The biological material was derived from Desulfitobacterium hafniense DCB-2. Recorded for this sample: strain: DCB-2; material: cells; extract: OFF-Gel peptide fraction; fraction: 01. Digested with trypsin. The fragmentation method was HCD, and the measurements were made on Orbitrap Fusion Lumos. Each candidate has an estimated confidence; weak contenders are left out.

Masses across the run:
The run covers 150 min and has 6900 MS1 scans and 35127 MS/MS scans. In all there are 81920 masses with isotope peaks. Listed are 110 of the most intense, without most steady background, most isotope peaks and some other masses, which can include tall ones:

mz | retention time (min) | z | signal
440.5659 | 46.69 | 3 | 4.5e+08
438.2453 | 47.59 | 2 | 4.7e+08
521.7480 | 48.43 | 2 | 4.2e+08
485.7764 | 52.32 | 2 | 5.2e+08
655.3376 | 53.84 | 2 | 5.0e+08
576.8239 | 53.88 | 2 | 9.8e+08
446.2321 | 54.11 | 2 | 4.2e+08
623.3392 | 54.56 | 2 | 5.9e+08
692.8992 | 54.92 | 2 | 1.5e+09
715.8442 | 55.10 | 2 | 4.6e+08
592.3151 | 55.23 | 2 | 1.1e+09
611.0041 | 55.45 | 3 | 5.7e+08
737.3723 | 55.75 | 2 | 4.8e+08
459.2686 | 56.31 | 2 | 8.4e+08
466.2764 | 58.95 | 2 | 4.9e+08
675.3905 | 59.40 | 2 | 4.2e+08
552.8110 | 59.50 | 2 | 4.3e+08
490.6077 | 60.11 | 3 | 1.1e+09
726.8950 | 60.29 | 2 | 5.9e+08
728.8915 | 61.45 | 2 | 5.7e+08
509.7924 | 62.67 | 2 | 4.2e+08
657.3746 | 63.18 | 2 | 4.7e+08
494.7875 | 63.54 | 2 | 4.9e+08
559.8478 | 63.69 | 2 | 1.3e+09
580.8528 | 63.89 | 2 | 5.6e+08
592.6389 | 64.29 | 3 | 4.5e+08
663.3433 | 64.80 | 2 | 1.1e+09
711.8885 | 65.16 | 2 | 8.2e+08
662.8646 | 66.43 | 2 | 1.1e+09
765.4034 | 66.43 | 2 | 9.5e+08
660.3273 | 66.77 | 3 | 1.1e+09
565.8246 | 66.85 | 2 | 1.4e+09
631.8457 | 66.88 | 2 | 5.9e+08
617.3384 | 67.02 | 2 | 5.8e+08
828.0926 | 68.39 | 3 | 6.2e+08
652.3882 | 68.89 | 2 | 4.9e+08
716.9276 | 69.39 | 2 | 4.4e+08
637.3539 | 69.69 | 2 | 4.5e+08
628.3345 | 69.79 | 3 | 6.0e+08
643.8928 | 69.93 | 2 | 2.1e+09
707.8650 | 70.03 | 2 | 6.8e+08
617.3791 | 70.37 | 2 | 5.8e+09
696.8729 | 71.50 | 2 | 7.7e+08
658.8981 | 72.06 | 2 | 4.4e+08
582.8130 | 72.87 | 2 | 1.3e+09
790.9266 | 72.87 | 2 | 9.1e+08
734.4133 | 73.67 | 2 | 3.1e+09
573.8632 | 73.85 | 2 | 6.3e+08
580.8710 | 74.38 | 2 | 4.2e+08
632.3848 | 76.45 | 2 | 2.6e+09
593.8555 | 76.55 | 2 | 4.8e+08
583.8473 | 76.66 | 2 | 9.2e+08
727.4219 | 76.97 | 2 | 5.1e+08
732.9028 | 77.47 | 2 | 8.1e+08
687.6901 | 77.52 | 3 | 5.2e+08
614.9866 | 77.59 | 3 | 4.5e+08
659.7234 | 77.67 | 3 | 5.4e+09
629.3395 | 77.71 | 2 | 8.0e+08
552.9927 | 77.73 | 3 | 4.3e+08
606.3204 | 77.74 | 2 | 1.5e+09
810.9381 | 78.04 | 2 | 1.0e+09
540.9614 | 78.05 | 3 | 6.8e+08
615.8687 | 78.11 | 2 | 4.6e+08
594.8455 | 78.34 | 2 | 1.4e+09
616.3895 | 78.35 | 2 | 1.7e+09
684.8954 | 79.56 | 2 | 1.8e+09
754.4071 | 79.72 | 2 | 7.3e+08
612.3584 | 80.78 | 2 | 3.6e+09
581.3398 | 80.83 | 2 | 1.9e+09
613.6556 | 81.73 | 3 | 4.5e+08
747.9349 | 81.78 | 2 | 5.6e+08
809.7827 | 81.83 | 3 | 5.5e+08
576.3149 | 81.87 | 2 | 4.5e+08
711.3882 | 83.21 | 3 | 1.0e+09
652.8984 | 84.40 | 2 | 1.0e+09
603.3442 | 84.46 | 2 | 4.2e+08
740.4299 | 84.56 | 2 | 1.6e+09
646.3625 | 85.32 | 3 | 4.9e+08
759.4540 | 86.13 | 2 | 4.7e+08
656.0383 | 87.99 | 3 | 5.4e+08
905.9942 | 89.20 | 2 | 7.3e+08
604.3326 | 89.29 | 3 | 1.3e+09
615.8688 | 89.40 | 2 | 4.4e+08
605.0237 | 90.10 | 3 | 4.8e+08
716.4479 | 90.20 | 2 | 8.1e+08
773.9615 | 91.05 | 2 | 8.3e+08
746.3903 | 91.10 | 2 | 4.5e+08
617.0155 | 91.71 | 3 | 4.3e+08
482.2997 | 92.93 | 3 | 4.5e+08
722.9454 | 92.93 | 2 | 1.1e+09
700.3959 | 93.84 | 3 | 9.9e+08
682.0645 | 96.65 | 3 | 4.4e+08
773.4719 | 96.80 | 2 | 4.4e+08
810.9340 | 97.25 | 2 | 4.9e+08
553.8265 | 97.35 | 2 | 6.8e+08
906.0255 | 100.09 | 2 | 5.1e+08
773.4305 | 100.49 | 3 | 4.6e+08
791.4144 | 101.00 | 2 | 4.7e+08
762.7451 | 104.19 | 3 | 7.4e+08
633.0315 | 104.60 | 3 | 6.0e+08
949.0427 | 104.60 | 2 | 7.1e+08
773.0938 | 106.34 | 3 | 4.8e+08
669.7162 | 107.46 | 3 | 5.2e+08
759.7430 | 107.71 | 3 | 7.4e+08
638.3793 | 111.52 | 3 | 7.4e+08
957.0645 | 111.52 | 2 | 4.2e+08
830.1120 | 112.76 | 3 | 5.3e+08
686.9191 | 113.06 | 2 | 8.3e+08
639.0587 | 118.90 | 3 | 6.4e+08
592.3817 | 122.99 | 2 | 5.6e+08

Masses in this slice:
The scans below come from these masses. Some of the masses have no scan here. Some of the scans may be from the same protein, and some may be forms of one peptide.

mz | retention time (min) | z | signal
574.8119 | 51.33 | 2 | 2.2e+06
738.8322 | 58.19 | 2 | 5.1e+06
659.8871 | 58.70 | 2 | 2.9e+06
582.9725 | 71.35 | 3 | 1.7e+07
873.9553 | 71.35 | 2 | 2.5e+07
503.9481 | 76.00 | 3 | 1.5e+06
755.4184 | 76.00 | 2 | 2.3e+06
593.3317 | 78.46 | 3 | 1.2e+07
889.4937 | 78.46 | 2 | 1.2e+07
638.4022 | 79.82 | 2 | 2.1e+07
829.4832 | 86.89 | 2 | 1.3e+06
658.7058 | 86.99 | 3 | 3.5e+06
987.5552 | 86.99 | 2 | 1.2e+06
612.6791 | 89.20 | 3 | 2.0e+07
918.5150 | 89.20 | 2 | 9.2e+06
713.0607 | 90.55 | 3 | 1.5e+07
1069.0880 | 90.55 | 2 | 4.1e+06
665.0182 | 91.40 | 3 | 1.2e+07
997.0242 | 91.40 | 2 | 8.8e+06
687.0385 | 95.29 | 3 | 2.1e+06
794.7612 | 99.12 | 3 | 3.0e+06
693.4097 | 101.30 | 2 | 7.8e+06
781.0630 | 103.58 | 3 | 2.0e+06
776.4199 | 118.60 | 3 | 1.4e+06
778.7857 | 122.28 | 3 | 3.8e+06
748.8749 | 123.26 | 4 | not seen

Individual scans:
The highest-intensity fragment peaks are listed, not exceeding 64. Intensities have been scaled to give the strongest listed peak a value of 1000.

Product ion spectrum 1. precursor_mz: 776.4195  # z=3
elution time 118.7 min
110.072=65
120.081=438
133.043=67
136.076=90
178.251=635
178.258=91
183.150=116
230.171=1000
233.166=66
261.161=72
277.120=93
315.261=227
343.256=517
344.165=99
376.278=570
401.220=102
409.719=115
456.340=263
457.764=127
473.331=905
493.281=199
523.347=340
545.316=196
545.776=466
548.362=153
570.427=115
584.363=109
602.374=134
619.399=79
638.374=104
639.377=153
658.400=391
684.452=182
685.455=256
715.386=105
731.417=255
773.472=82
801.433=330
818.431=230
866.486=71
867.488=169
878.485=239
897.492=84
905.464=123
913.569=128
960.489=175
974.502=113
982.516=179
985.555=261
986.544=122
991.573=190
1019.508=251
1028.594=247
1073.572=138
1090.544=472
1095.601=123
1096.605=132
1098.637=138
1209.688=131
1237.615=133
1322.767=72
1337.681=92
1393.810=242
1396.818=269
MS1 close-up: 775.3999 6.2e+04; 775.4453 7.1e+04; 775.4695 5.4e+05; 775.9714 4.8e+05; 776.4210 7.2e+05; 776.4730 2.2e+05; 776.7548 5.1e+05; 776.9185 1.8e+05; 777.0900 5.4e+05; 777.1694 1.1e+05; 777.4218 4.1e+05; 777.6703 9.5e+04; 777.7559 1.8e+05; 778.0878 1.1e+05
Assignment: [+229.1629]-IDSLC[+57.0215]SNAFVIFEEPK[+229.1629]
Match probability: 99%
Close rivals: none
Source protein: UPF0316 protein Dhaf_3052 (Dhaf_3052, B8G014)
Labelled peaks: Imm-F (120.081); Imm-C(cam) (133.043); cleaved tag (230.171); a1 (315.261); b1 (343.256); y1 (376.278); y2 (473.331); b3 (545.316); y3-H2O (584.363); y3 (602.374); b4 (658.400); y4 (731.417); b5 (818.431); y5 (878.485); b6 (905.464); y6 (991.573); b7 (1019.508); b8 (1090.544); b9 (1237.615)

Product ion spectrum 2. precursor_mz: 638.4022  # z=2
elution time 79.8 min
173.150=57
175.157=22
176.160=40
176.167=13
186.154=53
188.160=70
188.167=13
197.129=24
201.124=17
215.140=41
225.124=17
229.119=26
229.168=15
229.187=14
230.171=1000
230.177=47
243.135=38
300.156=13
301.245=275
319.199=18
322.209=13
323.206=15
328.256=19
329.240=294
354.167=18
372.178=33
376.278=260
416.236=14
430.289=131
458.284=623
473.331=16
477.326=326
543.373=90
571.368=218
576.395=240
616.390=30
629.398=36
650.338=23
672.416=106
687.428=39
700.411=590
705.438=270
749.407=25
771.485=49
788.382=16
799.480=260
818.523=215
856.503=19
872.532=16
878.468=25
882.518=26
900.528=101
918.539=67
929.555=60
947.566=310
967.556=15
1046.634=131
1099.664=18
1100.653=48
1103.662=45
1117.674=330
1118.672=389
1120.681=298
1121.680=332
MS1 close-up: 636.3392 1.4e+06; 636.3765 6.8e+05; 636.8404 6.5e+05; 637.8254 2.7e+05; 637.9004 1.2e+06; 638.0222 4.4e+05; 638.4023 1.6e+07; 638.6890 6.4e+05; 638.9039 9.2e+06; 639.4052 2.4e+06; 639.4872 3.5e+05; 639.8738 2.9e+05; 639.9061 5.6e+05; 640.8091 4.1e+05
Assignment: [+229.1629]-VEIEVTK[+229.1629]
Match probability: 99%
Close rivals: none
Source protein: Preprotein translocase, YajC subunit (Dhaf_3621, B8FQV1)
Labelled peaks: internal VT (201.124); internal EI-CO (215.140); internal EI-H2O (225.124); internal EV (229.119); cleaved tag (230.171); internal EI (243.135); a1 (301.245); b1 (329.240); internal EIE-H2O (354.167); internal EIE (372.178); y1 (376.278); a2 (430.289); b2 (458.284); y2 (477.326); a3 (543.373); b3 (571.368); y3 (576.395); parent-H2O^2 (629.398); a4 (672.416); y4-H2O (687.428); b4 (700.411); y4 (705.438); a5 (771.485); b5 (799.480); y5 (818.523); a6 (872.532); b6-H2O (882.518); b6 (900.528); y6-H2O (929.555); y6 (947.566)

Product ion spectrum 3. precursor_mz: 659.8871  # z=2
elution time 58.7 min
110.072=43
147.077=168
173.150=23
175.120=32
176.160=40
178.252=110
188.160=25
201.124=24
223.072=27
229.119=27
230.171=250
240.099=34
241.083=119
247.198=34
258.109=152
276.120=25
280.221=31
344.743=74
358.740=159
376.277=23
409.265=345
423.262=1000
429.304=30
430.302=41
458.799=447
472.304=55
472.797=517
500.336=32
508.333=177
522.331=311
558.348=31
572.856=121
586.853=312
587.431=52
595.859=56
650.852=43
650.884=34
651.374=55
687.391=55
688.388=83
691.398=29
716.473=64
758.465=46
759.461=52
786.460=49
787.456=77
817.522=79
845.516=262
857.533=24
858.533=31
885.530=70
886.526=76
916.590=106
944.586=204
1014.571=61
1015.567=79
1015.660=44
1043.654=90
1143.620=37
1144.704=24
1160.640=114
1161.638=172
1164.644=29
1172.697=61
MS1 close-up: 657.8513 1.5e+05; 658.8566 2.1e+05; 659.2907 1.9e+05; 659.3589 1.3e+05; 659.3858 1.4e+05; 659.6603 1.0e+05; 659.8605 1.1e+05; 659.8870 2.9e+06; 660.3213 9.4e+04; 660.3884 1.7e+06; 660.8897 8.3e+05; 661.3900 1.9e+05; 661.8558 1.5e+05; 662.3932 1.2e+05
Assignment: [+229.1629]-K[+229.1629]EEVVEQ
Match probability: 99%
Close rivals: none
Source protein: Preprotein translocase, YajC subunit (Dhaf_3621, B8FQV1)
Labelled peaks: y1 (147.077); cleaved tag (230.171); y2-H2O (258.109); y2 (276.120); b4^2 (472.797); b5^2 (522.331); b6^2 (586.853); b1 (587.431); parent-H2O^2 (650.884); parent-NH3^2 (651.374); b2 (716.473); a3 (817.522); b3 (845.516); a4 (916.590); b4 (944.586); a5 (1015.660); b5 (1043.654); a6 (1144.704); b6 (1172.697)

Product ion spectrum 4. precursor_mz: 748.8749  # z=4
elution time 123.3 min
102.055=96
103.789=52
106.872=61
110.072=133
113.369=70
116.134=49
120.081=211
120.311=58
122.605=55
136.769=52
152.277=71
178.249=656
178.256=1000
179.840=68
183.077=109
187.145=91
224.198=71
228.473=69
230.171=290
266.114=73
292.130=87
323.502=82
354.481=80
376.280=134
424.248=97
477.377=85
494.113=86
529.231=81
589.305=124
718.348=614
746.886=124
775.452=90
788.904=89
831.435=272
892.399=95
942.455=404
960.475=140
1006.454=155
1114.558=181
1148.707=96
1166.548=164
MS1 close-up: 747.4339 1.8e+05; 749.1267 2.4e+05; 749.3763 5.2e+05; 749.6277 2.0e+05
Assignment: [+229.1629]-TEEELEATIQYLLSHPEEIESM[+15.9949]R
Match probability: 60%
Close rivals: none
Source protein: Monogalactosyldiacylglycerol synthase (Dhaf_4379, B8FVI2), if the peptide is right
Labelled peaks: Imm-E (102.055); Imm-H (110.072); cleaved tag (230.171); b3 (589.305); b4 (718.348); b5 (831.435); y8-CH4SO (942.455); b6 (960.475); y8 (1006.454); b8-H2O (1114.558); y10-CH4SO (1166.548)

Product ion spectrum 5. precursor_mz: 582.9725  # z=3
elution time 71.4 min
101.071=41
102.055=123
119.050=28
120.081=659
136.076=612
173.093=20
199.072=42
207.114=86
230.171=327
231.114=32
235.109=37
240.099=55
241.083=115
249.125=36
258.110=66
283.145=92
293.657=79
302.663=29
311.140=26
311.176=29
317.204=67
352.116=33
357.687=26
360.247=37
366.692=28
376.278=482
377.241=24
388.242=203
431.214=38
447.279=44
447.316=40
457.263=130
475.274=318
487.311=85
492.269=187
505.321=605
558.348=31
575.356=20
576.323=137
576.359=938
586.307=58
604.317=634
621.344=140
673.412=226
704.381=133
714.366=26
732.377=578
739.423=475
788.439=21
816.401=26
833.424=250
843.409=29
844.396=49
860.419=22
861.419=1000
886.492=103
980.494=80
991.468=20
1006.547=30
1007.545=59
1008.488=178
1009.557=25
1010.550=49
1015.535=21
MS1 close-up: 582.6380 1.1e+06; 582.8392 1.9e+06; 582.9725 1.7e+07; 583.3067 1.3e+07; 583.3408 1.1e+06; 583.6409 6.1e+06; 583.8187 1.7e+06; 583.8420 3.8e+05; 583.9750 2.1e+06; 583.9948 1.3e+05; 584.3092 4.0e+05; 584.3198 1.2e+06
Assignment: [+229.1629]-SASEQEFYAEK[+229.1629]
Match probability: 99%
Close rivals: none
Source protein: Uncharacterized protein (Dhaf_1141, B8FZX6)
Labelled peaks: Imm-Q (101.071); Imm-E (102.055); Imm-F (120.081); Imm-Y (136.076); internal YA-CO (207.114); cleaved tag (230.171); internal YA (235.109); internal EQ-H2O (240.099); internal EQ (258.110); internal FY-CO (283.145); internal FY (311.140); b1 (317.204); a2 (360.247); y1 (376.278); b2 (388.242); a3 (447.279); b3-H2O (457.263); b3 (475.274); y2-H2O (487.311); y2 (505.321); y3-H2O (558.348); a4 (576.323); y3 (576.359); b4-H2O (586.307); b4 (604.317); a5 (704.381); b5-H2O (714.366); b5 (732.377); y4 (739.423); a6 (833.424); b6-H2O (843.409); b6-NH3 (844.396); b6 (861.419); y5 (886.492); a7 (980.494); b7-NH3 (991.468); b7 (1008.488); y6 (1015.535)

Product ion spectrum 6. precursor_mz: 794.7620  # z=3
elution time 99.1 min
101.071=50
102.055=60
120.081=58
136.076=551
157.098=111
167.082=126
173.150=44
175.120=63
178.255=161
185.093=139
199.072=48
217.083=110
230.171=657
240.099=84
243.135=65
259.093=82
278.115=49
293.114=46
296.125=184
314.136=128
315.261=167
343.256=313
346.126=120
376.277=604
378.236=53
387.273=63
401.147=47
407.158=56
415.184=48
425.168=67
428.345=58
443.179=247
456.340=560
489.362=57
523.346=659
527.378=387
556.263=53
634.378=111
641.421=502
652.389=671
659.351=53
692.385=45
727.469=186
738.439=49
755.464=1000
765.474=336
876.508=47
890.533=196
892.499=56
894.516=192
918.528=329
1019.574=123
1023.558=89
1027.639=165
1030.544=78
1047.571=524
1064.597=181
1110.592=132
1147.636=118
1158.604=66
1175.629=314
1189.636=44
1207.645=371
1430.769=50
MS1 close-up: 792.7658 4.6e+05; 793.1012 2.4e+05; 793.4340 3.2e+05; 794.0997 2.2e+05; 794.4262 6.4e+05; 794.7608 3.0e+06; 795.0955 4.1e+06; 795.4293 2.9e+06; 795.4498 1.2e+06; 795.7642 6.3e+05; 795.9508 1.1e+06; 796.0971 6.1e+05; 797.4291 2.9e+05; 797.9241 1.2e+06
Assignment: [+229.1629]-LLANNYEQPSEEIEFK[+229.1629]
Match probability: 99%
Close rivals: none
Source protein: Sigma54 specific transcriptional regulator, Fis family (Dhaf_1014, B8FYI7)
Labelled peaks: Imm-Q (101.071); Imm-E (102.055); Imm-F (120.081); Imm-Y (136.076); internal PS-CO (157.098); internal PS-H2O (167.082); internal PS (185.093); internal SE-H2O (199.072); internal SE (217.083); cleaved tag (230.171); internal EI (243.135); internal EE (259.093); internal NY (278.115); internal YE (293.114); internal PSE-H2O (296.125); internal PSE (314.136); a1 (315.261); b1 (343.256); internal SEE (346.126); y1 (376.277); internal NYE (407.158); a2 (428.345); internal PSEE (443.179); b2 (456.340); y2 (523.346); b3 (527.378); internal PSEEI (556.263); y3-H2O (634.378); b4 (641.421); y3 (652.389); y9-H2O^2 (659.351); a5 (727.469); b5-NH3 (738.439); b5 (755.464); y4 (765.474); y5-H2O (876.508); a6 (890.533); y5 (894.516); b6 (918.528); a7 (1019.574); y6 (1023.558); b7-NH3 (1030.544); b7 (1047.571); y7 (1110.592); a8 (1147.636); b8-NH3 (1158.604); b8 (1175.629); y8-H2O (1189.636); y8 (1207.645)

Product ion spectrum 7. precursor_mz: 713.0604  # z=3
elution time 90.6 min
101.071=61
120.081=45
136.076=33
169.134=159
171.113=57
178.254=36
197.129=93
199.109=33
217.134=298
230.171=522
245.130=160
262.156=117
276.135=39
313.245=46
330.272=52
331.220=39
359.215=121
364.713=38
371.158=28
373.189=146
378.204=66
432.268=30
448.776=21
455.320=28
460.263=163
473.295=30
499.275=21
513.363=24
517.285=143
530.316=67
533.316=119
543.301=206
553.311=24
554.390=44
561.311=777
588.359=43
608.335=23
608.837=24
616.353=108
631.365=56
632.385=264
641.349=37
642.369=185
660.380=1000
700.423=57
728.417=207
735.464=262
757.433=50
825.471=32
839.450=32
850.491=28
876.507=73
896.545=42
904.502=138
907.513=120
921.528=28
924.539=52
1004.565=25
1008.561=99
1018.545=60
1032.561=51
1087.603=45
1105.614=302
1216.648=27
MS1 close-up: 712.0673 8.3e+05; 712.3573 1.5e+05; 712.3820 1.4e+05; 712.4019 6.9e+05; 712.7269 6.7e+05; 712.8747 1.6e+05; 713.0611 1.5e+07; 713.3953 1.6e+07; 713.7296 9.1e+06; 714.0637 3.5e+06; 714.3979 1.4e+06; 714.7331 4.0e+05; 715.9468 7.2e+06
Assignment: [+229.1629]-ETTVPFQPTGDK[+229.1629]PVY
Match probability: 99%
Close rivals: none
Source protein: Uncharacterized protein (Dhaf_1141, B8FZX6)
Labelled peaks: Imm-Q (101.071); Imm-F (120.081); Imm-Y (136.076); internal VP-CO (169.134); internal PT-CO (171.113); internal VP (197.129); internal PT (199.109); internal PF-CO (217.134); cleaved tag (230.171); internal PF (245.130); internal FQ (276.135); a1 (331.220); b1 (359.215); internal PTGD (371.158); internal PFQ (373.189); y3 (378.204); a2 (432.268); internal K[+229.1629]P (455.320); b2 (460.263); internal DK[+229.1629] (473.295); internal GDK[+229.1629] (530.316); a3 (533.316); b3-H2O (543.301); y8^2 (553.311); internal K[+229.1629]PV (554.390); b3 (561.311); y9-H2O^2 (608.335); y9-H2O^2+i (608.837); internal TGDK[+229.1629] (631.365); a4 (632.385); b4-H2O (642.369); b4 (660.380); internal PTGDK[+229.1629] (728.417); y4 (735.464); b5 (757.433); internal PTGDK[+229.1629]P (825.471); y5 (850.491); a6 (876.507); b6 (904.502); y6 (907.513); a7 (1004.565); y7 (1008.561); b7 (1032.561); y8-H2O (1087.603); y8 (1105.614); y9-NH3 (1216.648)

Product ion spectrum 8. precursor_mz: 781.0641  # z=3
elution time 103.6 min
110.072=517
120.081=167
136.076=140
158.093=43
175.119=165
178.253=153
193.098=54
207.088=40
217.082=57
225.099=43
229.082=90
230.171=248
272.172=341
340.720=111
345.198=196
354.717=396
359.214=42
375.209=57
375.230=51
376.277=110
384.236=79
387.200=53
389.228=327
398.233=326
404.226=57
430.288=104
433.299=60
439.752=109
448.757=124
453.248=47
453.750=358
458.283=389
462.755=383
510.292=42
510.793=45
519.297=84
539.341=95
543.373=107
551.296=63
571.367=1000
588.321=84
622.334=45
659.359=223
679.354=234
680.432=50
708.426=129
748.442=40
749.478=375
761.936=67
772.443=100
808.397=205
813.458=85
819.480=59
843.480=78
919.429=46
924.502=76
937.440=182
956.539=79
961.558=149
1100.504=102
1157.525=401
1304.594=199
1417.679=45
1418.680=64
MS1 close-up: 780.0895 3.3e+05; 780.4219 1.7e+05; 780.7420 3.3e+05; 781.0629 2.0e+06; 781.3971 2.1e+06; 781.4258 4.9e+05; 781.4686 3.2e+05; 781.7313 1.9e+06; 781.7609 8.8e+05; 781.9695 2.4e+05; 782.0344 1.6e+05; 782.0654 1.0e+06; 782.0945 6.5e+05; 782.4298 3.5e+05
Assignment: [+229.1629]-DLLHSELFGYEEGAFTGAR
Match probability: 99%
Close rivals: none
Source protein: Sigma54 specific transcriptional regulator, Fis family (Dhaf_1014, B8FYI7)
Labelled peaks: Imm-H (110.072); Imm-F (120.081); Imm-Y (136.076); y1-NH3 (158.093); y1 (175.119); internal HS-H2O (207.088); internal SE (217.082); internal HS (225.099); cleaved tag (230.171); b1 (345.198); b4^2 (354.717); y4-NH3 (387.200); b5-H2O^2 (389.228); b5^2 (398.233); y4 (404.226); a2 (430.288); b6-H2O^2 (453.750); b2 (458.283); b6^2 (462.755); b7-H2O^2 (510.292); b7-H2O^2+i (510.793); b7^2 (519.297); a3 (543.373); y5 (551.296); b3 (571.367); y6 (622.334); y7 (679.354); a4 (680.432); b4 (708.426); y8 (808.397); y9-H2O (919.429); b6 (924.502); y9 (937.440); y10 (1100.504); y11 (1157.525); y12 (1304.594); y13 (1417.679); y13+i (1418.680)

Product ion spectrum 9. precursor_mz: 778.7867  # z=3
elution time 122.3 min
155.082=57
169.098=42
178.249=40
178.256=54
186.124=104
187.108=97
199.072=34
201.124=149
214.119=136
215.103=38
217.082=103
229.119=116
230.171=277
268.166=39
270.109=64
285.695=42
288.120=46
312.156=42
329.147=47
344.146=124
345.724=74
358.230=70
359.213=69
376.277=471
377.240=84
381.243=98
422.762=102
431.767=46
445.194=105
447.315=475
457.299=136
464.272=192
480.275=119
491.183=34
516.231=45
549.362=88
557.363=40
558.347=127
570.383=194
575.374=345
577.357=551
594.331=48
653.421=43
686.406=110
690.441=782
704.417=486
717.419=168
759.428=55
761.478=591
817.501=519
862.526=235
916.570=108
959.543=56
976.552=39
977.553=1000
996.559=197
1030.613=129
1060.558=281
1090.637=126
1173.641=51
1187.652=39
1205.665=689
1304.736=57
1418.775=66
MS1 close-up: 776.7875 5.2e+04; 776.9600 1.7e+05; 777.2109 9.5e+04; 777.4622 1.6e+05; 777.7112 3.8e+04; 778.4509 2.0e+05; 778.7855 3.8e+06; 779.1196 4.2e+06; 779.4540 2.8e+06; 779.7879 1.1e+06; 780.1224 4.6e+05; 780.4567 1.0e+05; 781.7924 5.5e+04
Assignment: [+229.1629]-FSILATDIDVNVLEQAK[+229.1629]
Match probability: 99%
Close rivals: none
Source protein: protein-glutamate O-methyltransferase (Dhaf_4203, B8FTW8)
Labelled peaks: internal VN-CO (186.124); internal DV-CO (187.108); internal TD-H2O (199.072); internal SI (201.124); internal VN (214.119); internal DV (215.103); internal TD (217.082); internal DI (229.119); cleaved tag (230.171); internal ATD-H2O (270.109); internal ATD (288.120); internal DVN (329.147); internal DID (344.146); y1 (376.277); b1 (377.240); internal TDID (445.194); y2 (447.315); b2 (464.272); a3 (549.362); y3-H2O (557.363); y3-NH3 (558.347); y3 (575.374); b3 (577.357); y4-H2O (686.406); b4 (690.441); y4 (704.417); b5 (761.478); y5 (817.501); b6 (862.526); y6 (916.570); b7-H2O (959.543); b7 (977.553); y7 (1030.613); b8 (1090.637); b9-H2O (1187.652); b9 (1205.665); b10 (1304.736); b11 (1418.775)

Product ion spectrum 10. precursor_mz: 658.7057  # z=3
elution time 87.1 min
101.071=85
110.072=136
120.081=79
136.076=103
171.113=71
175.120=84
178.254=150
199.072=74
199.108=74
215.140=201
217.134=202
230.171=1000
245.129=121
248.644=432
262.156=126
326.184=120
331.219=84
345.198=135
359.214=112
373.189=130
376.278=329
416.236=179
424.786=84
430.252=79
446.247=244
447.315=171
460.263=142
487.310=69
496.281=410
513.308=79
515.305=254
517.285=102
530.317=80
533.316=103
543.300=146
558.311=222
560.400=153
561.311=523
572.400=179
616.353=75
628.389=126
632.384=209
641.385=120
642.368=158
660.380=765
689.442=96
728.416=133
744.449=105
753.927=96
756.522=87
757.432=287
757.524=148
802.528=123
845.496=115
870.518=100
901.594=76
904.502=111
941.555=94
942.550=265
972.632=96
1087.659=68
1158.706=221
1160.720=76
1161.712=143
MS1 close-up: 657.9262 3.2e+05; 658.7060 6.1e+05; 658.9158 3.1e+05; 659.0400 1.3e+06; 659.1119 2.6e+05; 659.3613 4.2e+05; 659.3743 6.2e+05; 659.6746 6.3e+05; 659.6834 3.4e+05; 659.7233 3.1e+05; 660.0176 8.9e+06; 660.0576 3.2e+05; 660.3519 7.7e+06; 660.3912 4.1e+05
Relative to scan 7, this peptide measures about 163.06 Da lighter. Recurring here: that scan's b1, b2, b3, b4, b5 and b6. Shifted by that mass: scan 7's y3 to 215.140 (y2 here), y4 to 572.400 (y3 here), y6 to 744.449 (y5 here), y7 to 845.496 (y6 here), y8 to 942.550 (y7 here).
Assignment: [+229.1629]-ETTVPFQPTGDK[+229.1629]PV
Match probability: 99%
Close rivals: none
Source protein: Uncharacterized protein (Dhaf_1141, B8FZX6)
Labelled peaks: Imm-Q (101.071); Imm-F (120.081); y2 (215.140); cleaved tag (230.171); a1 (331.219); b1 (359.214); internal PFQ (373.189); b2 (460.263); internal GDK[+229.1629] (530.317); a3 (533.316); b3-H2O (543.300); b3 (561.311); y3 (572.400); a4 (632.384); b4-H2O (642.368); b4 (660.380); internal PTGDK[+229.1629] (728.416); y5 (744.449); b5 (757.432); y6 (845.496); b6 (904.502); y7 (942.550)

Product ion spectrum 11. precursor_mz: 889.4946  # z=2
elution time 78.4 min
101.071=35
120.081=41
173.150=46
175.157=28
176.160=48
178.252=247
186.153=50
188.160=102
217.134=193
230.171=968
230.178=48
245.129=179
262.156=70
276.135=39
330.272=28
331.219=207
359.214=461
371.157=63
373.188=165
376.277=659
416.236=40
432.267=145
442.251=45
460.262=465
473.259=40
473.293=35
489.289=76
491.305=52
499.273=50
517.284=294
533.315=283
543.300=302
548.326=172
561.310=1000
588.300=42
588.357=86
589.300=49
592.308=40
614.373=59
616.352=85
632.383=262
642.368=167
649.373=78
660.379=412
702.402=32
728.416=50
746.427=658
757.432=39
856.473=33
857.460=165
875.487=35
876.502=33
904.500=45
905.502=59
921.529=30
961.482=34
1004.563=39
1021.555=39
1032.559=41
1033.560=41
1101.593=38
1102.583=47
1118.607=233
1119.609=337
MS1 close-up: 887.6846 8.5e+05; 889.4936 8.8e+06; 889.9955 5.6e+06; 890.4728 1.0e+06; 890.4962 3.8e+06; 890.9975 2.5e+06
Against scan 10, the neutral mass is about 196.12 Da lighter. Recurring here: scan 10's b1, b2, b3, b4, b5 and b6. Shifted by that mass: scan 10's y3 to 376.277 (y1 here), y5 to 548.326 (y3 here), y6 to 649.373 (y4 here), y7 to 746.427 (y5 here).
Assignment: [+229.1629]-ETTVPFQPTGDK[+229.1629]
Match probability: 99%
Close rivals: none
Source protein: Uncharacterized protein (Dhaf_1141, B8FZX6)
Labelled peaks: Imm-Q (101.071); Imm-F (120.081); internal PF-CO (217.134); cleaved tag (230.171); internal PF (245.129); internal FQ (276.135); a1 (331.219); b1 (359.214); internal PTGD (371.157); internal PFQ (373.188); y1 (376.277); a2 (432.267); b2-H2O (442.251); b2 (460.262); y2-H2O (473.293); y2 (491.305); a3 (533.315); b3-H2O (543.300); y3 (548.326); b3 (561.310); a4 (632.383); b4-H2O (642.368); y4 (649.373); b4 (660.379); y5-H2O (728.416); y5 (746.427); b5 (757.432); y6-H2O (856.473); y6-NH3 (857.460); a6 (876.502); b6 (904.500); a7 (1004.563); y7 (1021.555); b7 (1032.559); b7+i (1033.560); y8 (1118.607)

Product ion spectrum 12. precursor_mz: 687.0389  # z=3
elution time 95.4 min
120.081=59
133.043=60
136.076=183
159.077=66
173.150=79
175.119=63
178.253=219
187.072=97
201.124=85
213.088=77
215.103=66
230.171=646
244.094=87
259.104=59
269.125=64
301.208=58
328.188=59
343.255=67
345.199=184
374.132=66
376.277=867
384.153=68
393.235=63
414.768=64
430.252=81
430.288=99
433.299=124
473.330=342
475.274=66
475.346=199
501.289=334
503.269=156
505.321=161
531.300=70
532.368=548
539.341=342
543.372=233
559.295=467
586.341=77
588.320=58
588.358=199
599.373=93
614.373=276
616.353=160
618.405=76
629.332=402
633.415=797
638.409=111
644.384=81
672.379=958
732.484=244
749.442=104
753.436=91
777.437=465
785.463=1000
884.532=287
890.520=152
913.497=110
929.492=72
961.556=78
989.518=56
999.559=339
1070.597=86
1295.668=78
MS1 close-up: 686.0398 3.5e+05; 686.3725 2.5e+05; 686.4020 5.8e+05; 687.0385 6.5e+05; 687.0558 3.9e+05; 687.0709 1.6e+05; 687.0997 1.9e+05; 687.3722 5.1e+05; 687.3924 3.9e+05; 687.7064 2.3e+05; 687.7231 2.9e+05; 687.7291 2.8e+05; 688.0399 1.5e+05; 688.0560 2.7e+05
Assignment: [+229.1629]-GVDLYIAGC[+57.0215]QDVYK[+229.1629]
Match probability: 99%
Close rivals: none
Source protein: Monogalactosyldiacylglycerol synthase (Dhaf_4379, B8FVI2)
Labelled peaks: Imm-C(cam) (133.043); Imm-Y (136.076); cleaved tag (230.171); internal VDL (328.188); y1 (376.277); b3 (501.289); y2 (539.341); b4 (614.373); y3 (638.409); a5 (749.442); y4 (753.436); b5 (777.437); b6 (890.520); b7 (961.556)

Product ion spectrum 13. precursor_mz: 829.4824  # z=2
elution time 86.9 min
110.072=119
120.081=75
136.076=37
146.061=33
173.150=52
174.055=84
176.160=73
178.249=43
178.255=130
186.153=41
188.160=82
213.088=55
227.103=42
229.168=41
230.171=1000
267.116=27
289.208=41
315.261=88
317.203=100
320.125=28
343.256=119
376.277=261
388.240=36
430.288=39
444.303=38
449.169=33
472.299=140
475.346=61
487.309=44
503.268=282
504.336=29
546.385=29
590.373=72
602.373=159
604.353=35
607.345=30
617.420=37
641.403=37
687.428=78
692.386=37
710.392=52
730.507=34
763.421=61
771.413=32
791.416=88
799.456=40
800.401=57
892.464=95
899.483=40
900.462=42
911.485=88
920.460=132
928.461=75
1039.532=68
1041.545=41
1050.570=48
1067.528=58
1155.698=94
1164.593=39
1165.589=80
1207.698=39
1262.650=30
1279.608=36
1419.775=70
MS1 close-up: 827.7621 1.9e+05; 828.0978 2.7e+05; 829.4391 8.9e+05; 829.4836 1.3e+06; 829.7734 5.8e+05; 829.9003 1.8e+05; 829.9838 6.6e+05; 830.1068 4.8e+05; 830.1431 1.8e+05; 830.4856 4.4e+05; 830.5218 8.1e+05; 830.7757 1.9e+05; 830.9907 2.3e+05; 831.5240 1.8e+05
Assignment: [+229.1629]-SADPAEQLLQK[+229.1629]
Match probability: 99%
Close rivals: none
Source protein: RNA polymerase sigma factor (Dhaf_3164, B8G1D4)
Labelled peaks: cleaved tag (230.171); a1 (289.208); b1 (317.203); y1 (376.277); b2 (388.240); y2-NH3 (487.309); b3 (503.268); y2 (504.336); y3 (617.420); y4 (730.507); b6 (800.401); a7 (900.462); b7 (928.461); b8 (1041.545); y8 (1155.698)

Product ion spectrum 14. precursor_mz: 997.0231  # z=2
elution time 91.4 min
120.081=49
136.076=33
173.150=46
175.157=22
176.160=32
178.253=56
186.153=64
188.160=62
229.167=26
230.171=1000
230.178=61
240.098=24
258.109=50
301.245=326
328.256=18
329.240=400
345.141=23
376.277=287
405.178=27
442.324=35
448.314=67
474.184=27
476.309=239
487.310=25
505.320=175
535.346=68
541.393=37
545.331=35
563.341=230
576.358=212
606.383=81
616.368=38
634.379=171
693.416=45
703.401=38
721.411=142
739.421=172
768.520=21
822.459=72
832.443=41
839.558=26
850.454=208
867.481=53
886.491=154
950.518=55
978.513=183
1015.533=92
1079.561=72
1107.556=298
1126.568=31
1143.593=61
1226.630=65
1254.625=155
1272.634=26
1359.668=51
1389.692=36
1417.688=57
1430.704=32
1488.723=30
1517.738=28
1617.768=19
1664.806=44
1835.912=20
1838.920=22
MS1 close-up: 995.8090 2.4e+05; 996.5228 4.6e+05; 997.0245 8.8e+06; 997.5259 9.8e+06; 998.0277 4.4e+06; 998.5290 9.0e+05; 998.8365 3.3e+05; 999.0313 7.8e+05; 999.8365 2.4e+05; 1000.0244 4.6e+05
Relative to scan 5, this peptide measures about 246.14 Da heavier. Shared peaks include that scan's y1, y2, y3, y4, y5 and y6. Moved by the same mass: that scan's b1 to 563.341 (b3 here), b2 to 634.379 (b4 here), b3 to 721.411 (b5 here), b4 to 850.454 (b6 here), b5 to 978.513 (b7 here).
Assignment: [+229.1629]-VFSASEQEFYAEK[+229.1629]
Match probability: 99%
Close rivals: none
Source protein: Uncharacterized protein (Dhaf_1141, B8FZX6)
Labelled peaks: Imm-F (120.081); Imm-Y (136.076); cleaved tag (230.171); internal EQ-H2O (240.098); internal EQ (258.109); a1 (301.245); b1 (329.240); internal SEQ (345.141); y1 (376.277); internal QEF (405.178); a2 (448.314); internal SEQE (474.184); b2 (476.309); y2-H2O (487.310); y2 (505.320); a3 (535.346); b3-H2O (545.331); b3 (563.341); y3 (576.358); a4 (606.383); b4-H2O (616.368); b4 (634.379); a5 (693.416); b5-H2O (703.401); b5 (721.411); y4 (739.421); a6 (822.459); b6-H2O (832.443); b6 (850.454); y5 (886.491); a7 (950.518); b7 (978.513); y6 (1015.533); a8 (1079.561); b8 (1107.556); y7-NH3 (1126.568); y7 (1143.593); a9 (1226.630); b9 (1254.625); y8 (1272.634); y9 (1359.668); a10 (1389.692); b10 (1417.688); y10 (1430.704); b11 (1488.723); y11 (1517.738); b12 (1617.768); y12 (1664.806)

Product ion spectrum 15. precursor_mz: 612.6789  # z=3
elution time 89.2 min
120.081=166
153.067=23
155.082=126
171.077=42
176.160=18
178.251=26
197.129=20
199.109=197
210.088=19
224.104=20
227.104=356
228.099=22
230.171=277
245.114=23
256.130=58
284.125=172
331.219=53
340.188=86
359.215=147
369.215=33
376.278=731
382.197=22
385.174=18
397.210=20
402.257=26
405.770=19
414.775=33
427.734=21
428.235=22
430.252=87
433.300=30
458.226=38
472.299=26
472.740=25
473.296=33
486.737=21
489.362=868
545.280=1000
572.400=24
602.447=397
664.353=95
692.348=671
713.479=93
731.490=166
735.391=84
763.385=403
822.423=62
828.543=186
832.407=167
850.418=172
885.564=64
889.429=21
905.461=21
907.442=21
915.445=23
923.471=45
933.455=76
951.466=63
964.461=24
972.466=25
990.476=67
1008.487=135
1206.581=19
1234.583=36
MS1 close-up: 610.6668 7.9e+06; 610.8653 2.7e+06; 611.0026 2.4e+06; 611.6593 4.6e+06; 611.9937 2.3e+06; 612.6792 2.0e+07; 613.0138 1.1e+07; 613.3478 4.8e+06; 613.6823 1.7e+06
Assignment: [+229.1629]-EADFASTGPEIIK[+229.1629]
Match probability: 99%
Close rivals: none
Source protein: protein-glutamate O-methyltransferase (Dhaf_4203, B8FTW8)
Labelled peaks: Imm-F (120.081); internal GP (155.082); internal PE-CO (199.109); internal PE (227.104); cleaved tag (230.171); internal TGP (256.130); internal GPE (284.125); a1 (331.219); internal PEI (340.188); b1 (359.215); y1 (376.278); internal TGPE (385.174); internal GPEI (397.210); a2 (402.257); y5-H2O^2 (405.770); y5^2 (414.775); b2 (430.252); y2 (489.362); b3 (545.280); y3 (602.447); a4 (664.353); b4 (692.348); y4-H2O (713.479); y4 (731.490); a5 (735.391); b5 (763.385); a6 (822.423); y5 (828.543); b6-H2O (832.407); b6 (850.418); y6 (885.564); a7 (923.471); b7-H2O (933.455); b7 (951.466); b8-H2O (990.476); b8 (1008.487); b10 (1234.583)

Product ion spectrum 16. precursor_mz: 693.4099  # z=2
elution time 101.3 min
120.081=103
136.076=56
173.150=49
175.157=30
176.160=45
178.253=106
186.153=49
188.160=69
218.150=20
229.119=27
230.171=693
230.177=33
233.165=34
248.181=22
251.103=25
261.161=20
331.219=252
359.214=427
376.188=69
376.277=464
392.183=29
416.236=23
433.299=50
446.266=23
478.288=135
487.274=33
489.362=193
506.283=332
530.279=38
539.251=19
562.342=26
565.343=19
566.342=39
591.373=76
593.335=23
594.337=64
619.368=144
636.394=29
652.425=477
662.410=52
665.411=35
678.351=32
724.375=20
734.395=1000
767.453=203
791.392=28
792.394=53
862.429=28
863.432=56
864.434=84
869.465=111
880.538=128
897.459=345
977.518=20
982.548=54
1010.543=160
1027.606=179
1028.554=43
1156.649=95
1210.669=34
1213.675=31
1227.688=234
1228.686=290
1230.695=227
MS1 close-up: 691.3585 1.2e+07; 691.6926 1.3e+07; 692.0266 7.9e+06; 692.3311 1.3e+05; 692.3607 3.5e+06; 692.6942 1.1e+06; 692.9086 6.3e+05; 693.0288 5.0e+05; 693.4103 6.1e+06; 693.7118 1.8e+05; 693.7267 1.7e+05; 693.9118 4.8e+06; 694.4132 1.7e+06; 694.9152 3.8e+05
Assignment: [+229.1629]-EFLDYIK[+229.1629]
Match probability: 65%
Close rivals: [+229.1629]-EFIDYLK[+229.1629] (30%)
Leucine and isoleucine cannot be told apart here.
Source protein: Monogalactosyldiacylglycerol synthase (Dhaf_4379, B8FVI2)
Labelled peaks for the first candidate: Imm-F (120.081); Imm-Y (136.076); internal LD (229.119); cleaved tag (230.171); internal FL-CO (233.165); internal FL (261.161); a1 (331.219); b1 (359.214); internal FLD (376.188); y1 (376.277); internal LDY (392.183); a2 (478.288); y2 (489.362); b2 (506.283); internal FLDY (539.251); a3 (591.373); b3 (619.368); y3 (652.425); b4 (734.395); y4 (767.453); a5 (869.465); y5 (880.538); b5 (897.459); a6 (982.548); b6 (1010.543); y6 (1027.606)

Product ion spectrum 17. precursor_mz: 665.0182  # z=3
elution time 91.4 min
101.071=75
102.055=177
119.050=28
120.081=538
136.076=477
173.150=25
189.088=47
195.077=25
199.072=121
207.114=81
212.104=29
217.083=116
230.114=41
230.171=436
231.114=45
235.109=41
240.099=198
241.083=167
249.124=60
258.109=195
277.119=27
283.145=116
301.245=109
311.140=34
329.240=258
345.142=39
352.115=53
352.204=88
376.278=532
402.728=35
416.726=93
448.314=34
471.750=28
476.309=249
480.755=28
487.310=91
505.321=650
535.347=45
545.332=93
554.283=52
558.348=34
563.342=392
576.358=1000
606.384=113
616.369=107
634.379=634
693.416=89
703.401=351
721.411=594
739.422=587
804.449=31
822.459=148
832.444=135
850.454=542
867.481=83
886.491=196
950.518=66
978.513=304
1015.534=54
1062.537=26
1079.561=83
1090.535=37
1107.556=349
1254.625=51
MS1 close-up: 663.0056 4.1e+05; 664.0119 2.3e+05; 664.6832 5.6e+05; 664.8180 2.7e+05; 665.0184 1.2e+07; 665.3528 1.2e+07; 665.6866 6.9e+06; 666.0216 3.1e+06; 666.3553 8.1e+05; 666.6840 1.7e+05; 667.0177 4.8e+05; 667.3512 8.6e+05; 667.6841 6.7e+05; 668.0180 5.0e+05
The same neutral mass as scan 14, at another charge and at about the same time. The peaks in common include that scan's b8, b9, y1, y2, y3, y4, y5 and y6.
Assignment: [+229.1629]-VFSASEQEFYAEK[+229.1629]
Match probability: 99%
Close rivals: none
Source protein: Uncharacterized protein (Dhaf_1141, B8FZX6)
Labelled peaks: Imm-Q (101.071); Imm-E (102.055); Imm-F (120.081); Imm-Y (136.076); internal SE-CO (189.088); internal SE-H2O (199.072); internal FS-CO (207.114); internal SE (217.083); internal EQ-CO (230.114); cleaved tag (230.171); internal FS (235.109); internal EQ-H2O (240.099); internal EF-CO (249.124); internal EQ (258.109); internal EF (277.119); internal FY-CO (283.145); a1 (301.245); internal FY (311.140); b1 (329.240); internal SEQ (345.142); y1 (376.278); a2 (448.314); b2 (476.309); y2-H2O (487.310); y2 (505.321); a3 (535.347); b3-H2O (545.332); y3-H2O (558.348); b3 (563.342); y3 (576.358); a4 (606.384); b4-H2O (616.369); b4 (634.379); a5 (693.416); b5-H2O (703.401); b5 (721.411); y4 (739.422); a6 (822.459); b6-H2O (832.444); b6 (850.454); y5 (886.491); a7 (950.518); b7 (978.513); y6 (1015.534); a8 (1079.561); b8-NH3 (1090.535); b8 (1107.556); b9 (1254.625)

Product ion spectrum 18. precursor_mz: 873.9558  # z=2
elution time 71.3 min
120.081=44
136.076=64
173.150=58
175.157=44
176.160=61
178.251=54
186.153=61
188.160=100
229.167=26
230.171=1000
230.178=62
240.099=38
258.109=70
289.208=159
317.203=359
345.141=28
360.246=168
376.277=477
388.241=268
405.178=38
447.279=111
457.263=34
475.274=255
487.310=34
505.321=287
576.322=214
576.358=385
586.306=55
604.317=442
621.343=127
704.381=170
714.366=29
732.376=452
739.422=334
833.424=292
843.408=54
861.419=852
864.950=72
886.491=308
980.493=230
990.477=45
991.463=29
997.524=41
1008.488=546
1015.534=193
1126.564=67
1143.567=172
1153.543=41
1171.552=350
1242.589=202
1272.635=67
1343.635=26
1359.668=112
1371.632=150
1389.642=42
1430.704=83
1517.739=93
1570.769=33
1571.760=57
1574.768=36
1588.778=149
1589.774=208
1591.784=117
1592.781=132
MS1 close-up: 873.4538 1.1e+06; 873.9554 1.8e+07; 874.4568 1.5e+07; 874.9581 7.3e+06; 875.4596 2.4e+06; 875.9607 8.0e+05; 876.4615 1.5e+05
Same neutral mass as scan 5, in a different charge state and at about the same time. Shared peaks include scan 5's b6, b7, y1, y2, y3, y4, y5 and y6.
Assignment: [+229.1629]-SASEQEFYAEK[+229.1629]
Match probability: 99%
Close rivals: none
Source protein: Uncharacterized protein (Dhaf_1141, B8FZX6)
Labelled peaks: Imm-F (120.081); Imm-Y (136.076); cleaved tag (230.171); internal EQ-H2O (240.099); internal EQ (258.109); a1 (289.208); b1 (317.203); internal SEQ (345.141); a2 (360.246); y1 (376.277); b2 (388.241); internal QEF (405.178); a3 (447.279); b3-H2O (457.263); b3 (475.274); y2-H2O (487.310); y2 (505.321); a4 (576.322); y3 (576.358); b4-H2O (586.306); b4 (604.317); a5 (704.381); b5-H2O (714.366); b5 (732.376); y4 (739.422); a6 (833.424); b6-H2O (843.408); b6 (861.419); parent-H2O^2 (864.950); y5 (886.491); a7 (980.493); b7-H2O (990.477); b7-NH3 (991.463); y6-H2O (997.524); b7 (1008.488); y6 (1015.534); y7-NH3 (1126.564); b8-H2O (1153.543); b8 (1171.552); b9 (1242.589); y8 (1272.635); a10 (1343.635); y9 (1359.668); b10 (1371.632); y10 (1430.704)

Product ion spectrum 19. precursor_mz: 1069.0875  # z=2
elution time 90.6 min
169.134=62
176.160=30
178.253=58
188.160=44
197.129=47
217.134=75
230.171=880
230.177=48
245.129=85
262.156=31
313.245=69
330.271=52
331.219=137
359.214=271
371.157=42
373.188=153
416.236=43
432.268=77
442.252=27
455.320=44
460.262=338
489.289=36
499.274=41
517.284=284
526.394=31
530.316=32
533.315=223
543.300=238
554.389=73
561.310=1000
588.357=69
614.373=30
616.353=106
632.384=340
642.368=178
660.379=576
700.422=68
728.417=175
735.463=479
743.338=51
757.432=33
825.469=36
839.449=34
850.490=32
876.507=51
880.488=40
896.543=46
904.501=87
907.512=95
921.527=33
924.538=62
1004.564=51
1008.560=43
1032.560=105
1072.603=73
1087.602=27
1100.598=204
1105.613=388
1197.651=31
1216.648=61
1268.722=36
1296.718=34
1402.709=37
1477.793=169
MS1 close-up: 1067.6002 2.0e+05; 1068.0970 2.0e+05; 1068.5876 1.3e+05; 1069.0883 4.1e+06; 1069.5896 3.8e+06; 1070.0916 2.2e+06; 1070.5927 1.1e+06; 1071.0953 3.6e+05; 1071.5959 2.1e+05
Same neutral mass as scan 7, at another charge and at about the same time. Recurring here: that scan's b5, b6, b7, y4, y5, y6, y7 and y8.
Assignment: [+229.1629]-ETTVPFQPTGDK[+229.1629]PVY
Match probability: 99%
Close rivals: none
Source protein: Uncharacterized protein (Dhaf_1141, B8FZX6)
Labelled peaks: internal VP-CO (169.134); internal VP (197.129); internal PF-CO (217.134); cleaved tag (230.171); internal PF (245.129); a1 (331.219); b1 (359.214); internal PTGD (371.157); internal PFQ (373.188); a2 (432.268); b2-H2O (442.252); internal K[+229.1629]P (455.320); b2 (460.262); internal GDK[+229.1629] (530.316); a3 (533.315); b3-H2O (543.300); internal K[+229.1629]PV (554.389); b3 (561.310); a4 (632.384); b4-H2O (642.368); b4 (660.379); internal PTGDK[+229.1629] (728.417); y4 (735.463); b5 (757.432); internal PTGDK[+229.1629]P (825.469); y5 (850.490); a6 (876.507); b12^2 (880.488); b6 (904.501); y6 (907.512); a7 (1004.564); y7 (1008.560); b7 (1032.560); y8-H2O (1087.602); y8 (1105.613); y9-NH3 (1216.648); b11 (1402.709); y11 (1477.793)

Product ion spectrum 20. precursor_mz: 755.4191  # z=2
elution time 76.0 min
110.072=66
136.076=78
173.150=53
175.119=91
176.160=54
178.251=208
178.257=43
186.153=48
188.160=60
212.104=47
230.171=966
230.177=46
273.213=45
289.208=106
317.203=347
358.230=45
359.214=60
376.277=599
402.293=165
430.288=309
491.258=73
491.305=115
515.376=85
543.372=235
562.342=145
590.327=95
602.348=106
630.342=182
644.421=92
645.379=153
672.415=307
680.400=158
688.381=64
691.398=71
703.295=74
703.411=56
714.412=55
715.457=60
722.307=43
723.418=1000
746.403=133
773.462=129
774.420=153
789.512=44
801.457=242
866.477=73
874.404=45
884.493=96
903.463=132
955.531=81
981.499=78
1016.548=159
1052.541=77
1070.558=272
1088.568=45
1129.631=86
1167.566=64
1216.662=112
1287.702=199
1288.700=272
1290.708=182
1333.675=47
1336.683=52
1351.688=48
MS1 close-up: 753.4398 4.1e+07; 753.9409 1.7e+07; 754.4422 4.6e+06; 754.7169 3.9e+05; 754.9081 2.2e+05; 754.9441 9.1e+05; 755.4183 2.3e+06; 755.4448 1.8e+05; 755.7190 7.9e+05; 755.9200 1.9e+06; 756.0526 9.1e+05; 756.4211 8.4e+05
Assignment: [+229.1629]-SLLEEM[+15.9949]ADK[+229.1629]
Match probability: 99%
Close rivals: none
Source protein: Golgi phosphoprotein 3 (Dhaf_0784, B8FWW2)
Labelled peaks: cleaved tag (230.171); a1 (289.208); b1 (317.203); y1 (376.277); a2 (402.293); b2 (430.288); y2 (491.305); a3 (515.376); b3 (543.372); y3 (562.342); a4 (644.421); y4-CH4SO (645.379); b4 (672.415); parent-CH4SO^2 (723.418); a5 (773.462); y5-CH4SO (774.420); b5 (801.457); b6-CH4SO (884.493); y6-CH4SO (903.463); b7-CH4SO (955.531); y7-CH4SO (1016.548); b8-CH4SO (1070.558); y8-CH4SO (1129.631)

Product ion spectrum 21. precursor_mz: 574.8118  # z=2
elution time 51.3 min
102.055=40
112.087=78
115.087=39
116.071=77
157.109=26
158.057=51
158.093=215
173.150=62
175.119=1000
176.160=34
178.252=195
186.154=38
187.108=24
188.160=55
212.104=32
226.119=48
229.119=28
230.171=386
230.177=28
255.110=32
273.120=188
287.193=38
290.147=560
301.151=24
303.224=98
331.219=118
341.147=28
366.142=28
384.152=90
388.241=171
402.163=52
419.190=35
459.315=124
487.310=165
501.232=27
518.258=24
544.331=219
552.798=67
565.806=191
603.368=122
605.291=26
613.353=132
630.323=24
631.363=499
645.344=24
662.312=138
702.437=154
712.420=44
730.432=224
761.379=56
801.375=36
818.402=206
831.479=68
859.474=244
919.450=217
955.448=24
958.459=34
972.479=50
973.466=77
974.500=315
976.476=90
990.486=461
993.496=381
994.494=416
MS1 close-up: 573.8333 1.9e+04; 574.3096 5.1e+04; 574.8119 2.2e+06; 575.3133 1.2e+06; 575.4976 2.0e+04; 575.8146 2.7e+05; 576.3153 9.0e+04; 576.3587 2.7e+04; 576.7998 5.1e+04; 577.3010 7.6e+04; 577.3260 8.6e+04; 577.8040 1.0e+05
Assignment: [+229.1629]-TGVGSVEN[+0.9840]R
Match probability: 99%
Close rivals: none
Source protein: Preprotein translocase, YajC subunit (Dhaf_3621, B8FQV1)
Labelled peaks: Imm-E (102.055); Imm-R-NH3 (112.087); y1-H2O (157.109); y1-NH3 (158.093); y1 (175.119); internal SV (187.108); internal VE (229.119); cleaved tag (230.171); y2-NH3 (273.120); y2 (290.147); internal GVGS (301.151); a1 (303.224); b1 (331.219); b2 (388.241); y3-NH3 (402.163); y3 (419.190); a3 (459.315); b3 (487.310); y4-NH3 (501.232); y4 (518.258); b4 (544.331); parent-H2O^2 (565.806); a5 (603.368); y5 (605.291); b5-H2O (613.353); b5 (631.363); y6 (662.312); a6 (702.437); b6-H2O (712.420); b6 (730.432); y7 (761.379); y8-NH3 (801.375); y8 (818.402); a7 (831.479); b7 (859.474); b8 (974.500)

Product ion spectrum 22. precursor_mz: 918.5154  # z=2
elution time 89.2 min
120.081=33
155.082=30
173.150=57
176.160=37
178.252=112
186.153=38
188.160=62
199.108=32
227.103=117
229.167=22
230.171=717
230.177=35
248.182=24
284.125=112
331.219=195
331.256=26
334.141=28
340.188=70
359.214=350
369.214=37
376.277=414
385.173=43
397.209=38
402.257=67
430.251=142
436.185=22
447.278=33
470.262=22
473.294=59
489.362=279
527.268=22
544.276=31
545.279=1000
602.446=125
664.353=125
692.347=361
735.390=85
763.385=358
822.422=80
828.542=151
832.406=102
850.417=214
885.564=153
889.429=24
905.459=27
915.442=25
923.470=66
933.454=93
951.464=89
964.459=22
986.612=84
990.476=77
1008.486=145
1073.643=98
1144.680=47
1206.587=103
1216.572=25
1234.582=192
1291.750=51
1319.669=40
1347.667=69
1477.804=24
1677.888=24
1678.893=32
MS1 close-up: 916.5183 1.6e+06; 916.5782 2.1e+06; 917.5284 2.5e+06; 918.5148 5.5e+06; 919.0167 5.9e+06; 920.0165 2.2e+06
The same neutral mass as scan 15, in a different charge state and at about the same time. The peaks in common include scan 15's b7, b8, b10, y1, y2, y3, y5 and y6.
Assignment: [+229.1629]-EADFASTGPEIIK[+229.1629]
Match probability: 99%
Close rivals: none
Source protein: protein-glutamate O-methyltransferase (Dhaf_4203, B8FTW8)
Labelled peaks: Imm-F (120.081); internal GP (155.082); internal PE-CO (199.108); internal PE (227.103); cleaved tag (230.171); internal GPE (284.125); a1 (331.219); internal ADF (334.141); internal PEI (340.188); b1 (359.214); y1 (376.277); internal TGPE (385.173); internal GPEI (397.209); a2 (402.257); b2 (430.251); y2 (489.362); b3-H2O (527.268); b3 (545.279); y3 (602.446); a4 (664.353); b4 (692.347); a5 (735.390); b5 (763.385); a6 (822.422); y5 (828.542); b6-H2O (832.406); b6 (850.417); y6 (885.564); a7 (923.470); b7-H2O (933.454); b7 (951.464); y7 (986.612); b8-H2O (990.476); b8 (1008.486); y8 (1073.643); y9 (1144.680); a10 (1206.587); b10-H2O (1216.572); b10 (1234.582); y10 (1291.750); a11 (1319.669); b11 (1347.667); y12 (1477.804)

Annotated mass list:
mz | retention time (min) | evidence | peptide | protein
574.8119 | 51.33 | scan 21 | [+229.1629]-TGVGSVEN[+0.9840]R | Preprotein translocase, YajC subunit (B8FQV1)
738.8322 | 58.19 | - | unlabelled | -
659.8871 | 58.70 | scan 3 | [+229.1629]-K[+229.1629]EEVVEQ | Preprotein translocase, YajC subunit (B8FQV1)
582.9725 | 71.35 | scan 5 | [+229.1629]-SASEQEFYAEK[+229.1629] | Uncharacterized protein (B8FZX6)
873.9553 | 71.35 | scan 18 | [+229.1629]-SASEQEFYAEK[+229.1629] | Uncharacterized protein (B8FZX6)
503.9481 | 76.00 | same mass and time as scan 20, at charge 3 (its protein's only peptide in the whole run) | [+229.1629]-SLLEEM[+15.9949]ADK[+229.1629] | Golgi phosphoprotein 3 (B8FWW2) (rests on one peptide)
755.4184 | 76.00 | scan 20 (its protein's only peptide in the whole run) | [+229.1629]-SLLEEM[+15.9949]ADK[+229.1629] | Golgi phosphoprotein 3 (B8FWW2) (rests on one peptide)
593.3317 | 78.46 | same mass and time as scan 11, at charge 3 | [+229.1629]-ETTVPFQPTGDK[+229.1629] | Uncharacterized protein (B8FZX6)
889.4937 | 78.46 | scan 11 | [+229.1629]-ETTVPFQPTGDK[+229.1629] | Uncharacterized protein (B8FZX6)
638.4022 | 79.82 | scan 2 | [+229.1629]-VEIEVTK[+229.1629] | Preprotein translocase, YajC subunit (B8FQV1)
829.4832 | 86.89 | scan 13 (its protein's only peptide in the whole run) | [+229.1629]-SADPAEQLLQK[+229.1629] | RNA polymerase sigma factor (B8G1D4) (rests on one peptide)
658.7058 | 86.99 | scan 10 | [+229.1629]-ETTVPFQPTGDK[+229.1629]PV | Uncharacterized protein (B8FZX6)
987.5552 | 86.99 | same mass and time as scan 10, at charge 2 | [+229.1629]-ETTVPFQPTGDK[+229.1629]PV | Uncharacterized protein (B8FZX6)
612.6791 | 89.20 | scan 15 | [+229.1629]-EADFASTGPEIIK[+229.1629] | protein-glutamate O-methyltransferase (B8FTW8)
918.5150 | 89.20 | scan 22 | [+229.1629]-EADFASTGPEIIK[+229.1629] | protein-glutamate O-methyltransferase (B8FTW8)
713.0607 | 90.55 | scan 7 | [+229.1629]-ETTVPFQPTGDK[+229.1629]PVY | Uncharacterized protein (B8FZX6)
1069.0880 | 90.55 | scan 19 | [+229.1629]-ETTVPFQPTGDK[+229.1629]PVY | Uncharacterized protein (B8FZX6)
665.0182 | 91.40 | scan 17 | [+229.1629]-VFSASEQEFYAEK[+229.1629] | Uncharacterized protein (B8FZX6)
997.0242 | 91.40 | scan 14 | [+229.1629]-VFSASEQEFYAEK[+229.1629] | Uncharacterized protein (B8FZX6)
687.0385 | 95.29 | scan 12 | [+229.1629]-GVDLYIAGC[+57.0215]QDVYK[+229.1629] | Monogalactosyldiacylglycerol synthase (B8FVI2)
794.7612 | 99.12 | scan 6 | [+229.1629]-LLANNYEQPSEEIEFK[+229.1629] | Sigma54 specific transcriptional regulator, Fis family (B8FYI7)
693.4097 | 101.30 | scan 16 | [+229.1629]-EFLDYIK[+229.1629] (I or L uncertain) | Monogalactosyldiacylglycerol synthase (B8FVI2)
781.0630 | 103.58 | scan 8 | [+229.1629]-DLLHSELFGYEEGAFTGAR | Sigma54 specific transcriptional regulator, Fis family (B8FYI7)
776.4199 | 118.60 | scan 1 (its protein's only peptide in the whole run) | [+229.1629]-IDSLC[+57.0215]SNAFVIFEEPK[+229.1629] | Dhaf_3052 (rests on one peptide)
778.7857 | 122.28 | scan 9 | [+229.1629]-FSILATDIDVNVLEQAK[+229.1629] | protein-glutamate O-methyltransferase (B8FTW8)
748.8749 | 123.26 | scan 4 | [+229.1629]-TEEELEATIQYLLSHPEEIESM[+15.9949]R (uncertain) | Monogalactosyldiacylglycerol synthase (B8FVI2), if the peptide is right

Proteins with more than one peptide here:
- Scans 2, 3 and 21: 3 peptides of Preprotein translocase, YajC subunit (Dhaf_3621, B8FQV1). These scans cover residues 73-88 and 107-113 of its 118 residues.
- Scans 5, 7, 10, 11, 14, 17, 18 and 19: 5 peptides of Uncharacterized protein (Dhaf_1141, B8FZX6). These scans cover residues 17-29 and 74-88 of its 101 residues.
- Scans 6 and 8: 2 peptides of Sigma54 specific transcriptional regulator, Fis family (Dhaf_1014, B8FYI7). These scans cover residues 263-278 and 394-412 of its 645 residues.
- Scans 9, 15 and 22: 2 peptides of protein-glutamate O-methyltransferase (Dhaf_4203, B8FTW8). These scans cover residues 130-146 and 152-164 of its 264 residues.
- Scans 12 and 16: 2 peptides of Monogalactosyldiacylglycerol synthase (Dhaf_4379, B8FVI2). These scans cover residues 96-102 and 150-163 of its 372 residues. Scan 4 may belong here too.